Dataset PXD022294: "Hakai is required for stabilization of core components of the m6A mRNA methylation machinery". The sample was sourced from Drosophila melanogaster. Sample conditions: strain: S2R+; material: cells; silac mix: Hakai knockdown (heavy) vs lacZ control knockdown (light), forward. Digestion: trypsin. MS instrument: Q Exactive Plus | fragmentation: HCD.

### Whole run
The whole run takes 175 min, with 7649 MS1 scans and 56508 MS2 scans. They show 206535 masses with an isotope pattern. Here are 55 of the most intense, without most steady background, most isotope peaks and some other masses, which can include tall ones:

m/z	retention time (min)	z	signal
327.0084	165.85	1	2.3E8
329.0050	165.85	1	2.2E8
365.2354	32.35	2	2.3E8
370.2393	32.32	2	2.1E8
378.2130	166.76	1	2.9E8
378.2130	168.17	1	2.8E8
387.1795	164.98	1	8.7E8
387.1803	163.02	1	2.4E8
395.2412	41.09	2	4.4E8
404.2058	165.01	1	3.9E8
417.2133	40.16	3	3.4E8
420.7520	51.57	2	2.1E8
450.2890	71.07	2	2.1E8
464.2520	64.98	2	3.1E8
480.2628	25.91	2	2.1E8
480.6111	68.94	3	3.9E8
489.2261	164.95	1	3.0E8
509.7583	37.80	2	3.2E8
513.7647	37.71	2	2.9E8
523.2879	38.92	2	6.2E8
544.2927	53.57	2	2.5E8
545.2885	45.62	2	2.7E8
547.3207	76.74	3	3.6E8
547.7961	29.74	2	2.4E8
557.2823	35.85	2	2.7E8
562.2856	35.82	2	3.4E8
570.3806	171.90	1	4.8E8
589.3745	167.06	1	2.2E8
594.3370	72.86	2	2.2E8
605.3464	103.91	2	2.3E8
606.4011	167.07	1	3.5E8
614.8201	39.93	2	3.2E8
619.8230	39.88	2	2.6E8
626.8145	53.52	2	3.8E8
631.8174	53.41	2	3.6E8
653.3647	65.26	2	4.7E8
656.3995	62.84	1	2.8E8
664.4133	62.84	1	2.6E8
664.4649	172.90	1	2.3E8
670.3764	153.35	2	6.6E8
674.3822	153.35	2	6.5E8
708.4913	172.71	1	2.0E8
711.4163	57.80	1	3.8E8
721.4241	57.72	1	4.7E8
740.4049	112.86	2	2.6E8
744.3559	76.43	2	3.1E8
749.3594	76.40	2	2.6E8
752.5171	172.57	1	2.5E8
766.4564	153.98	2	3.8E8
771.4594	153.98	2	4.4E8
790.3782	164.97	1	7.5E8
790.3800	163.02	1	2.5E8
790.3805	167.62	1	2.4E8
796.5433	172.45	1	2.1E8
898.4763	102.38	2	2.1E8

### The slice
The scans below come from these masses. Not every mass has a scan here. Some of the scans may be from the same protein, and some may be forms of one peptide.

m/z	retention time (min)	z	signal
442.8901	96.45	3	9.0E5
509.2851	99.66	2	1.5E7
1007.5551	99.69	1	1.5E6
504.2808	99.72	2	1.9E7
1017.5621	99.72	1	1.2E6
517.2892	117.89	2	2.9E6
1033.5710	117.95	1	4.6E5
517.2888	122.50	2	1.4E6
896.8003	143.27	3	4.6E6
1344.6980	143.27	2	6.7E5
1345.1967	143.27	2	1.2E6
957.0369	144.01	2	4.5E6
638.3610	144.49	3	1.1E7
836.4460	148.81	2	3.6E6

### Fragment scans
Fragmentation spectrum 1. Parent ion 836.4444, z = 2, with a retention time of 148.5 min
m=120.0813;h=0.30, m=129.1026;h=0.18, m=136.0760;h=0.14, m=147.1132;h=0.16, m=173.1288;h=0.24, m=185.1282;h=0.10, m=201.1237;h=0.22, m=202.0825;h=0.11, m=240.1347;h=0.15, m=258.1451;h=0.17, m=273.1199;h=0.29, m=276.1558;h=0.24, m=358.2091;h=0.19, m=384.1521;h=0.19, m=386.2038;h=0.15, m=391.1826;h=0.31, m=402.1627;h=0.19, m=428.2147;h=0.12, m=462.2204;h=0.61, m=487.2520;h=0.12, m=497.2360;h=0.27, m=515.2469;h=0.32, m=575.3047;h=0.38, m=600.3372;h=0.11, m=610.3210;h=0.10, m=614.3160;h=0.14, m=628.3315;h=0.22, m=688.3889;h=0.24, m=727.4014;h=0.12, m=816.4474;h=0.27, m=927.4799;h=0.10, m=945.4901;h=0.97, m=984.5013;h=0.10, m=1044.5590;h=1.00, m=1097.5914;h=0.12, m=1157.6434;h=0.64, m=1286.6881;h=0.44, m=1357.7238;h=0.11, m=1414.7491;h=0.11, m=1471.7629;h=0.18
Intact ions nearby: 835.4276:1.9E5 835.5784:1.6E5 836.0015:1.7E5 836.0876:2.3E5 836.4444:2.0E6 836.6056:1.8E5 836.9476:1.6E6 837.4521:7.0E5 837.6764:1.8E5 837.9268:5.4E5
Peptide candidates:
- LSGGAELVEQLLAN[+0.9840]EK (confidence 0.99)
Peak labels: {"y9": 1044.5590, "y8": 945.4901, "y10": 1157.6434, "y4": 462.2204, "y11": 1286.6881, "y5": 575.3047, "b6": 515.2469, "y3": 391.1826, "int SGGA": 273.1199, "y7": 816.4474, "b6-H2O": 497.2360, "y2": 276.1558, "y6": 688.3889, "a2": 173.1288, "b2": 201.1237, "b7": 628.3315, "a5": 358.2091, "y14": 1471.7629, "y1-H2O": 129.1026, "b3": 258.1451, "y1": 147.1132, "b5": 386.2038, "b3-H2O": 240.1347, "b11": 1097.5914, "a6": 487.2520, "b8": 727.4014, "int SGG": 202.0825, "y13": 1414.7491, "a7": 600.3372, "y12": 1357.7238, "b10": 984.5013, "b7-H2O": 610.3210, "int LA": 185.1282, "y8-H2O": 927.4799}

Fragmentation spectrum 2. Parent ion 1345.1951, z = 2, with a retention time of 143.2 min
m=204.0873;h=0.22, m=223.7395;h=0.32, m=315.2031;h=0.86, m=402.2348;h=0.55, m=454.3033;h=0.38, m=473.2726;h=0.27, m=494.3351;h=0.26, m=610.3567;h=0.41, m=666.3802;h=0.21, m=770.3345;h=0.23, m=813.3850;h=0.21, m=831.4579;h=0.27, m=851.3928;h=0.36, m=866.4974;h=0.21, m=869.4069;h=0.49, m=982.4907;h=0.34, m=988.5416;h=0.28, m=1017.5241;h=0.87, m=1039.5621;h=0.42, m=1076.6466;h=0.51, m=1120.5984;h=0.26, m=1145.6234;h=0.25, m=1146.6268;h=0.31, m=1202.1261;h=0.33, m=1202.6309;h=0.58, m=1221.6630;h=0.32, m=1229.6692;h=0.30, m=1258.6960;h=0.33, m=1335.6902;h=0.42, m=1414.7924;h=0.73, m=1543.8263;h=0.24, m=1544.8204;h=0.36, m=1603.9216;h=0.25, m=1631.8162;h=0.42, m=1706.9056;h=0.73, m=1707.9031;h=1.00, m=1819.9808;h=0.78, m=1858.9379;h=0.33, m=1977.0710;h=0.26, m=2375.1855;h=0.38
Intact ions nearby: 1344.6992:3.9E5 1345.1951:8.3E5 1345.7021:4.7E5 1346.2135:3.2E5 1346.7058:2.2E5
Peptide candidates:
- GLDYYTGVIYEGVLKGESATVASPAK at M+1 (confidence 0.99)
Peak labels: {"y17 iso1": 1707.9031, "y11": 1017.5241, "y3": 315.2031, "y18": 1819.9808, "y15": 1414.7924, "y17": 1706.9056, "y23++ iso1": 1202.6309, "y4": 402.2348, "b8": 869.4069, "precursor-H2O++": 1335.6902, "y16 iso1": 1544.8204, "b8-H2O": 851.3928, "b9": 982.4907, "y23++": 1202.1261, "y13": 1258.6960, "y12 iso1": 1146.6268, "y20++": 988.5416, "y5": 473.2726, "y9": 831.4579, "y22++": 1120.5984, "y12": 1145.6234, "y16": 1543.8263, "b7": 770.3345}

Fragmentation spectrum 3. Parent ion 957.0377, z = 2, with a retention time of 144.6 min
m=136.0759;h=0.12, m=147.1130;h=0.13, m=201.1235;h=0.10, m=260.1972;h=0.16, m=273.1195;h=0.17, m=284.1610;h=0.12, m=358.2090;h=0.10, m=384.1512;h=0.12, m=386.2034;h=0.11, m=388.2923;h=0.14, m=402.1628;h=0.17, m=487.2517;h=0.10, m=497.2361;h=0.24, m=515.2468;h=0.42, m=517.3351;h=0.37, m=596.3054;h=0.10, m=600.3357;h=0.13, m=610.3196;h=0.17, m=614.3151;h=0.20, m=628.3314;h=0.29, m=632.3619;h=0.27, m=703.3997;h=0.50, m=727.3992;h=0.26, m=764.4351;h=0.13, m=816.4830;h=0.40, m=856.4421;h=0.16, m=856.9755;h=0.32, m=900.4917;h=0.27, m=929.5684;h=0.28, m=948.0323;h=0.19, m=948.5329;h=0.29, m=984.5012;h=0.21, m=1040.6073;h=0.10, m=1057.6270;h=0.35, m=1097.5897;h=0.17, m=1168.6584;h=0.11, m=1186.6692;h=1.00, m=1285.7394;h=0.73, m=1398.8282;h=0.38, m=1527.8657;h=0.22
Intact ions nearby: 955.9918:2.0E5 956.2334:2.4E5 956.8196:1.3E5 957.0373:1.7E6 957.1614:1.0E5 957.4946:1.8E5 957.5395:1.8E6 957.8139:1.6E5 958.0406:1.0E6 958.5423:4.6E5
Compared with scan 1, the neutral mass is about 241.19 Da heavier. The peaks in common include that scan's b2, b5, b6, b7, b8, b10, b11 and y1. Shifted by that mass: that scan's y2 to 517.3351 (y4 here), y3 to 632.3619 (y5 here), y4 to 703.3997 (y6 here), y5 to 816.4830 (y7 here), y6 to 929.5684 (y8 here).
Peptide candidates:
- LSGGAELVEQLLAN[+0.9840]EKLK (confidence 0.99)
Peak labels: {"y10": 1186.6692, "y11": 1285.7394, "y6": 703.3997, "b6": 515.2468, "y7": 816.4830, "y12": 1398.8282, "y4": 517.3351, "y9": 1057.6270, "y16++": 856.9755, "precursor-H2O++ iso1": 948.5329, "b7": 628.3314, "y8": 929.5684, "y5": 632.3619, "y17++": 900.4917, "b8": 727.3992, "b6-H2O": 497.2361, "y13": 1527.8657, "b10": 984.5012, "precursor-H2O++": 948.0323, "b7-H2O": 610.3196, "b11": 1097.5897, "int SGGA": 273.1195, "b9": 856.4421, "y2": 260.1972, "y3": 388.2923, "y13++": 764.4351, "y1": 147.1130, "a7": 600.3357, "b5": 386.2034, "y10-H2O": 1168.6584, "y9-NH3": 1040.6073, "a6": 487.2517, "b2": 201.1235, "a5": 358.2090}

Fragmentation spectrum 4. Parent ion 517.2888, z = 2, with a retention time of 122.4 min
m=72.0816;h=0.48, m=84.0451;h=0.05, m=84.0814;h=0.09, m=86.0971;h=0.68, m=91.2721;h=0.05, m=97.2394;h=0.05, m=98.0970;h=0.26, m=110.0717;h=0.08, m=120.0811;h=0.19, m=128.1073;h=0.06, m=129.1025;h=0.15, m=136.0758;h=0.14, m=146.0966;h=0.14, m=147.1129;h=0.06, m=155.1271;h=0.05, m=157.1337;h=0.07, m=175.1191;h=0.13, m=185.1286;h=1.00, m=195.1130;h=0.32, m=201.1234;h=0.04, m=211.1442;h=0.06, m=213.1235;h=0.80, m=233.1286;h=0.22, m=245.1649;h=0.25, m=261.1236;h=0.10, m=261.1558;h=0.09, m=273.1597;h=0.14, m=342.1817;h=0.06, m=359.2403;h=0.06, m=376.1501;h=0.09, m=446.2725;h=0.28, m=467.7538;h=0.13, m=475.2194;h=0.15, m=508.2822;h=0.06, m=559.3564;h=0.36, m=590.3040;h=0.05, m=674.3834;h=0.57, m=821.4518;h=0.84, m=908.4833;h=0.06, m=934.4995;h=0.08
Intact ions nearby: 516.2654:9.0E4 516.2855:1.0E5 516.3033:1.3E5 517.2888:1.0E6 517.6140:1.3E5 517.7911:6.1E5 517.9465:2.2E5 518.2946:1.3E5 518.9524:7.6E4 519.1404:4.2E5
Peptide candidates:
- [+26.0157]-VSFDLSLAR (confidence 0.75)
- something else (confidence 0.25)
Peak labels: {"a2": 185.1286, "y7": 821.4518, "b2": 213.1235, "Imm-L/I": 86.0971, "y6": 674.3834, "Imm-V": 72.0816, "y5": 559.3564, "b2-H2O": 195.1130, "y4": 446.2725, "a1": 98.0970, "Imm-F": 120.0811, "b4": 475.2194, "y1": 175.1191, "b3-H2O": 342.1817, "y8": 908.4833, "y3": 359.2403, "precursor-H2O++": 508.2822, "int LS": 201.1234}

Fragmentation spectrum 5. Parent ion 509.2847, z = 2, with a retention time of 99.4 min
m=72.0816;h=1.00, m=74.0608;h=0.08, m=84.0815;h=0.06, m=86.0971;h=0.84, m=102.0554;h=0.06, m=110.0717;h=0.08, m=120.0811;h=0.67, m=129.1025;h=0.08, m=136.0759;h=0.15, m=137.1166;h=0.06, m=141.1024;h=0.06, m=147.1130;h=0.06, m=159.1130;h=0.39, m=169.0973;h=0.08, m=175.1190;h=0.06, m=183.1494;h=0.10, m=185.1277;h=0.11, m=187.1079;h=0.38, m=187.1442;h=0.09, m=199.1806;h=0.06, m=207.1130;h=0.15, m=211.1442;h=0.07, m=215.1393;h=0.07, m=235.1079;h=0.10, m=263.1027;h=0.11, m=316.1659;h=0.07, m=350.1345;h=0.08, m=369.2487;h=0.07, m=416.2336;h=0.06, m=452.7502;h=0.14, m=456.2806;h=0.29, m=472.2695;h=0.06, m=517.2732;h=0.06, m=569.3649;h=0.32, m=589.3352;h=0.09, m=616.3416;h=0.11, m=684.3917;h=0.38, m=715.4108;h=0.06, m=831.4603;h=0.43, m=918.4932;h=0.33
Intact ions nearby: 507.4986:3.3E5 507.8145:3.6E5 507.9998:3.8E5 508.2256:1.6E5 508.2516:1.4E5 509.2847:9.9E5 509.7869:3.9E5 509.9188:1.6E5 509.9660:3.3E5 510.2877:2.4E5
Peptide candidates:
- VSFDLSLAR[+10.0083] (confidence 0.99)
Peak labels: {"Imm-V": 72.0816, "Imm-L/I": 86.0971, "Imm-F": 120.0811, "y7": 831.4603, "a2": 159.1130, "b2": 187.1079, "y6": 684.3917, "y8": 918.4932, "y5": 569.3649, "y4": 456.2806, "int SF-CO": 207.1130, "y1": 185.1277, "int FD": 263.1027, "int SF": 235.1079, "b2-H2O": 169.0973, "int SFD": 350.1345, "b3-H2O": 316.1659, "y3": 369.2487, "y7++": 416.2336}

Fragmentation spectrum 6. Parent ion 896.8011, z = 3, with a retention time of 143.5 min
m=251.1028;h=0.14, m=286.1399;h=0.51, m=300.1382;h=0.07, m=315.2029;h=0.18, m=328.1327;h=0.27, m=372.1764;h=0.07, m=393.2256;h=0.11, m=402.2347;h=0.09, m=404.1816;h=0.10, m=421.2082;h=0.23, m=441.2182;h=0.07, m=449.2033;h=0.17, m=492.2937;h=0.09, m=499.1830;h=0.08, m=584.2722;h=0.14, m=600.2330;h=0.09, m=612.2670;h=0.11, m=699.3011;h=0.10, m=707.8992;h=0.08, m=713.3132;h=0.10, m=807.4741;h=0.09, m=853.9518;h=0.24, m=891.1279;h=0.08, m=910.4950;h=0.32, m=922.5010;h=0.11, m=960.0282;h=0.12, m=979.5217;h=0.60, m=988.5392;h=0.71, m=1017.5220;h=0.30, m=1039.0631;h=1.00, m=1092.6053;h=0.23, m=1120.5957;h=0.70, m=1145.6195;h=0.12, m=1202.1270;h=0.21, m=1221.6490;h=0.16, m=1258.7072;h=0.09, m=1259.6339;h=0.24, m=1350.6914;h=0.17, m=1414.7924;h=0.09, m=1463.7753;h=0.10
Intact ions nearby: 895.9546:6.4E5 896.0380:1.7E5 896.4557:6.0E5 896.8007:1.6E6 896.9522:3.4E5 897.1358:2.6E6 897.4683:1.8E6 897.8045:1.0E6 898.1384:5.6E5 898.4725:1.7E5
Peptide candidates:
- GLDYYTGVIYEGVLKGESATVASPAK (confidence 0.99)
Peak labels: {"y21++": 1039.0631, "y20++": 988.5392, "y22++": 1120.5957, "b3": 286.1399, "y18++": 910.4950, "y11": 1017.5220, "y24++": 1259.6339, "y17++": 853.9518, "a4": 421.2082, "y23++": 1202.1270, "y3": 315.2029, "b4": 449.2033, "a5": 584.2722, "y19++": 960.0282, "y12": 1145.6195, "b5": 612.2670, "b6": 713.3132, "y15": 1414.7924, "y4": 402.2347, "y13": 1258.7072, "precursor-NH3+++": 891.1279, "y15++": 707.8992}
Likely also present: VC[+125.0477]IEELGDTTIVAFR [z=2] - b2 328.1327, y3 393.2256, b3 441.2182, y4 492.2937, b5 699.3011, y7 807.4741, y8 922.5010, y9 979.5217, y10 1092.6053, y11 1221.6490, y12 1350.6914, y13 1463.7753

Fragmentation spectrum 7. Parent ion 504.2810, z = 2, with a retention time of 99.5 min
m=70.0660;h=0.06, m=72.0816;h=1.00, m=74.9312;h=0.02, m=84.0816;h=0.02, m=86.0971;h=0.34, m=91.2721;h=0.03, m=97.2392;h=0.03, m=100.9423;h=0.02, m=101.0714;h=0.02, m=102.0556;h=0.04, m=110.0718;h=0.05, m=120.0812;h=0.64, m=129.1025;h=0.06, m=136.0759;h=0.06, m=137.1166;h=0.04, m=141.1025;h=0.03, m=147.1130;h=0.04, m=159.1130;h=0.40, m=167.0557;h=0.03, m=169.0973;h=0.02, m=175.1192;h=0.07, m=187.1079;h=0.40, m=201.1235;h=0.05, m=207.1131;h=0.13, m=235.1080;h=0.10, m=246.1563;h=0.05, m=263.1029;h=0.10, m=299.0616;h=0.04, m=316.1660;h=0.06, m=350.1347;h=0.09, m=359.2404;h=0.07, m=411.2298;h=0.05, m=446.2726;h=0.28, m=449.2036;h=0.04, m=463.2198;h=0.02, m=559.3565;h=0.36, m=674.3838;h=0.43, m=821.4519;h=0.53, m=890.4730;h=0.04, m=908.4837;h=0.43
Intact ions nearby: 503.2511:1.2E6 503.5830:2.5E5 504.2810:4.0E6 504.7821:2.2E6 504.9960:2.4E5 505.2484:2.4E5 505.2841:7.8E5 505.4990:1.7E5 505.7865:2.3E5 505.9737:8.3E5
Relative to scan 5, the neutral mass is about 10.01 Da lighter. Recurring here: that scan's b2. Moved by the same mass: scan 5's y1 to 175.1192, y3 to 359.2404, y4 to 446.2726, y5 to 559.3565, y6 to 674.3838.
Peptide candidates:
- VSFDLSLAR (confidence 0.99)
Peak labels: {"Imm-V": 72.0816, "Imm-F": 120.0812, "y7": 821.4519, "y6": 674.3838, "y8": 908.4837, "b2": 187.1079, "a2": 159.1130, "y5": 559.3565, "Imm-L/I": 86.0971, "y4": 446.2726, "int SF-CO": 207.1131, "int FD": 263.1029, "int SF": 235.1080, "int SFD": 350.1347, "y1": 175.1192, "y3": 359.2404, "b3-H2O": 316.1660, "y2": 246.1563, "int LS": 201.1235, "y7++": 411.2298, "b4": 449.2036, "y8-H2O": 890.4730, "int SFDL": 463.2198, "b2-H2O": 169.0973}

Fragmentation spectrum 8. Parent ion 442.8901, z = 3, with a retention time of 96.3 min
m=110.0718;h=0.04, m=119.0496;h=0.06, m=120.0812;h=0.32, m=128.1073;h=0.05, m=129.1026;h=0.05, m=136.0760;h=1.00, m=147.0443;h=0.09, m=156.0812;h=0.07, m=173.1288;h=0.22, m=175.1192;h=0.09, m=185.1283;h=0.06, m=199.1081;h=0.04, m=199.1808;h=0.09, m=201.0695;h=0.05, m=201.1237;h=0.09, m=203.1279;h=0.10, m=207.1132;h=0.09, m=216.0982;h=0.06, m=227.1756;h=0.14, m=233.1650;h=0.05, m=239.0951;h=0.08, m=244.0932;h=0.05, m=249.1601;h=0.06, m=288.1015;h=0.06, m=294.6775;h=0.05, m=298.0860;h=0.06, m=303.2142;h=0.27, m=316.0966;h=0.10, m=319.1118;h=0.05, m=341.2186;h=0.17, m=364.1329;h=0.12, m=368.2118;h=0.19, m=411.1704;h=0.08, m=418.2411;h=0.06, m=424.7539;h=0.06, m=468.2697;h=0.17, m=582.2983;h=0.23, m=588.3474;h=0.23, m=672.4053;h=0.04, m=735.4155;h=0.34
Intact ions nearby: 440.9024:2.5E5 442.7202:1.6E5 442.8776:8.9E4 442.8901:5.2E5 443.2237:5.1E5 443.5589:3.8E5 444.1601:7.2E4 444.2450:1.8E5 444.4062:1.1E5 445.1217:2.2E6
Peptide candidates:
- YC[+125.0477]SIFGLDKR (confidence 0.99)
Peak labels: {"Imm-Y": 136.0760, "y6": 735.4155, "Imm-F": 120.0812, "y2": 303.2142, "y5": 588.3474, "y9++": 582.2983, "int SI-CO": 173.1288, "y6++": 368.2118, "y8++": 468.2697, "a2": 364.1329, "int C[+125.0477]S": 316.0966, "y1": 175.1192, "int SI": 201.1237, "y3": 418.2411, "int C[+125.0477]S-CO": 288.1015, "int C[+125.0477]S-H2O": 298.0860, "y7++": 424.7539, "y5++": 294.6775}

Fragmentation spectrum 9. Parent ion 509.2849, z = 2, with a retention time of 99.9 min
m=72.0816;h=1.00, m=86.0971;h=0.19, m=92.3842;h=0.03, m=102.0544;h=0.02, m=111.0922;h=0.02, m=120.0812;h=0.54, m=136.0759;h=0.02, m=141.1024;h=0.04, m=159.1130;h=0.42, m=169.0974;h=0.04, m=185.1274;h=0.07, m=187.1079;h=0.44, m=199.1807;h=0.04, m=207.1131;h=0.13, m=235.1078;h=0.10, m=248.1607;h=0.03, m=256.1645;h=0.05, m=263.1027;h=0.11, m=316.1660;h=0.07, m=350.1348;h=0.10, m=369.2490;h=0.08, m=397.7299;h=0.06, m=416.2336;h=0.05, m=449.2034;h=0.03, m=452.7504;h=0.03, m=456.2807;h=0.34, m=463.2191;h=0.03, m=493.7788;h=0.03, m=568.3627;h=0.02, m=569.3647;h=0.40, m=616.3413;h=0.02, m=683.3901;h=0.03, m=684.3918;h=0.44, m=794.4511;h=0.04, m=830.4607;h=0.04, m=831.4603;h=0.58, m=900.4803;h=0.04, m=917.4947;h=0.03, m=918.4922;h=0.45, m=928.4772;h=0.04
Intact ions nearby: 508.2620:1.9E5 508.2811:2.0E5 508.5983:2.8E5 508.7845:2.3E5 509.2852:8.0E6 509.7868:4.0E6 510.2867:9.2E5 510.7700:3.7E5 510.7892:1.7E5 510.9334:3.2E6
The same precursor as scan 5 and at about the same time. Shared peaks include that scan's y1, y3, y4, y5, y6, y7, y7++ and y8.
Peptide candidates:
- VSFDLSLAR[+10.0083] (confidence 0.99)
Peak labels: {"Imm-V": 72.0816, "y7": 831.4603, "Imm-F": 120.0812, "y8": 918.4922, "y6": 684.3918, "b2": 187.1079, "a2": 159.1130, "y5": 569.3647, "y4": 456.2807, "Imm-L/I": 86.0971, "int SF-CO": 207.1131, "int FD": 263.1027, "int SF": 235.1078, "int SFD": 350.1348, "y3": 369.2490, "b3-H2O": 316.1660, "y1": 185.1274, "y2": 256.1645, "y7++": 416.2336, "y8-H2O": 900.4803, "b2-H2O": 169.0974, "b4": 449.2034, "int SFDL": 463.2191}

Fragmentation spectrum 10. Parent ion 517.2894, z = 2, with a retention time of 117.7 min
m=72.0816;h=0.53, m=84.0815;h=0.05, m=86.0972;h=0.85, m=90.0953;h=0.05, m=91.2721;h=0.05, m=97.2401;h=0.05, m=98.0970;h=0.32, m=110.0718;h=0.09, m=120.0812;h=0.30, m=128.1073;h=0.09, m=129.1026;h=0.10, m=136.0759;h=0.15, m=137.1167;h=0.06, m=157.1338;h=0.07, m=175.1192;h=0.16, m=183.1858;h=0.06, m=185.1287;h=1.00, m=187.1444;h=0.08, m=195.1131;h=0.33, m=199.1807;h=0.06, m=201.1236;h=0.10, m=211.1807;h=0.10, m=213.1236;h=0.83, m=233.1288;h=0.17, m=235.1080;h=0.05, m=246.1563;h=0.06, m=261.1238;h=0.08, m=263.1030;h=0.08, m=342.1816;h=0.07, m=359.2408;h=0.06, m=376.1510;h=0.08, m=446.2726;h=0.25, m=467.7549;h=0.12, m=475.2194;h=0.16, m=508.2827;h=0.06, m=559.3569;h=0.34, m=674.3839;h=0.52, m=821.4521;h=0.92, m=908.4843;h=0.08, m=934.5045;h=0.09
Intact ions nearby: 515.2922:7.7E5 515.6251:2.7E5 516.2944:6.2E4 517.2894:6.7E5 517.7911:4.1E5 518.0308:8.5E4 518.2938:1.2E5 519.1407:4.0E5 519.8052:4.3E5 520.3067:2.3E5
Relative to scan 7, this peptide measures about 26.02 Da heavier. Shared peaks include that scan's y1, y2, y3, y4, y5, y6, y7 and y8. Moved by the same mass: that scan's b2 to 213.1236, b4 to 475.2194.
Peptide candidates:
- [+26.0157]-VSFDLSLAR (confidence 0.85)
- something else (confidence 0.15)
Peak labels: {"a2": 185.1287, "y7": 821.4521, "Imm-L/I": 86.0972, "b2": 213.1236, "Imm-V": 72.0816, "y6": 674.3839, "y5": 559.3569, "b2-H2O": 195.1131, "a1": 98.0970, "Imm-F": 120.0812, "y4": 446.2726, "b4": 475.2194, "y1": 175.1192, "int LS": 201.1236, "y8": 908.4843, "int FD": 263.1030, "b3-H2O": 342.1816, "y3": 359.2408, "y2": 246.1563, "precursor-H2O++": 508.2827, "int SF": 235.1080}

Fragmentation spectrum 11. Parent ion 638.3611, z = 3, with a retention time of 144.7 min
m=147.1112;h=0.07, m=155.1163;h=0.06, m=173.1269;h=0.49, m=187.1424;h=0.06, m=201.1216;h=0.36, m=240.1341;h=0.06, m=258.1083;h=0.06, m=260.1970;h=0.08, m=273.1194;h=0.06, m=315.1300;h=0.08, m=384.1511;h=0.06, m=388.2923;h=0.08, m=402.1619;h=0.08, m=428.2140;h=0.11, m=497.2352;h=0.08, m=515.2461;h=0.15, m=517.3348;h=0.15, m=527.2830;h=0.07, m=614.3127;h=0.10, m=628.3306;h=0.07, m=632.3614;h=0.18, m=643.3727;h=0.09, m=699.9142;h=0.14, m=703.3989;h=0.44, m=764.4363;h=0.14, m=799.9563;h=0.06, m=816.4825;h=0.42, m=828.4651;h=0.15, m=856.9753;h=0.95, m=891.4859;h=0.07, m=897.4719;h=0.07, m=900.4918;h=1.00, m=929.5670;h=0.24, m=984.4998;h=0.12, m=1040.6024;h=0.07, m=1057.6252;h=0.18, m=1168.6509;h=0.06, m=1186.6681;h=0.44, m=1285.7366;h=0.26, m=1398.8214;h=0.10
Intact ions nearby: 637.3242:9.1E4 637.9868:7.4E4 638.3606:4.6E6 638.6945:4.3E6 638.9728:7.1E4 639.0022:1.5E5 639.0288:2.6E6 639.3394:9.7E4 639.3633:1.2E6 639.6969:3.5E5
Same neutral mass as scan 3, at another charge and at about the same time. Shared peaks include scan 3's y8, y9, y10, y11, y12, y13++, y16++ and y17++.
Peptide candidates:
- LSGGAELVEQLLAN[+0.9840]EKLK (confidence 0.99)
Peak labels: {"y17++": 900.4918, "y16++": 856.9753, "a2": 173.1269, "y6": 703.3989, "y10": 1186.6681, "y7": 816.4825, "b2": 201.1216, "y11": 1285.7366, "y8": 929.5670, "y5": 632.3614, "y9": 1057.6252, "y4": 517.3348, "y15++": 828.4651, "b6": 515.2461, "y12++": 699.9142, "y13++": 764.4363, "b10": 984.4998, "y12": 1398.8214, "y11++": 643.3727, "b6-H2O": 497.2352, "int GGAE": 315.1300, "y3": 388.2923, "y2": 260.1970, "b7": 628.3306, "y17-H2O++": 891.4859, "y1": 147.1112, "y9-NH3": 1040.6024, "int EQ": 258.1083, "b3-H2O": 240.1341, "int SGGA": 273.1194, "y10-H2O": 1168.6509, "y14++": 799.9563}

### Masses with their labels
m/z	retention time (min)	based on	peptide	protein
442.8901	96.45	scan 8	YC[+125.0477]SIFGLDKR	HisRS
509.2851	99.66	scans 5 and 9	VSFDLSLAR[+10.0083]	HisRS
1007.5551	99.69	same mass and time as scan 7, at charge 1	VSFDLSLAR	HisRS
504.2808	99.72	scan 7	VSFDLSLAR	HisRS
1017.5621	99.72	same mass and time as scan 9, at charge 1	VSFDLSLAR[+10.0083]	HisRS
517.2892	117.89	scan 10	[+26.0157]-VSFDLSLAR	HisRS
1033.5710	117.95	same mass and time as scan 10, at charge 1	[+26.0157]-VSFDLSLAR	HisRS
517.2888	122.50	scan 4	[+26.0157]-VSFDLSLAR (uncertain)	HisRS, if the peptide is right
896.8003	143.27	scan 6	GLDYYTGVIYEGVLKGESATVASPAK	HisRS
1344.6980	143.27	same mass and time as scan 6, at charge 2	GLDYYTGVIYEGVLKGESATVASPAK	HisRS
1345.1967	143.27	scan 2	GLDYYTGVIYEGVLKGESATVASPAK at M+1	HisRS
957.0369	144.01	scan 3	LSGGAELVEQLLAN[+0.9840]EKLK	HisRS
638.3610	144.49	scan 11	LSGGAELVEQLLAN[+0.9840]EKLK	HisRS
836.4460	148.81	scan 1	LSGGAELVEQLLAN[+0.9840]EK	HisRS

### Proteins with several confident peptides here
- Scans 1, 2, 3, 5, 6, 7, 8, 9, 10 and 11: 5 peptides of histidine--tRNA ligase (HisRS, Q8IQX8). These scans cover residues 318-335 and 353-397 of its 564 residues. Scan 4 may belong here too.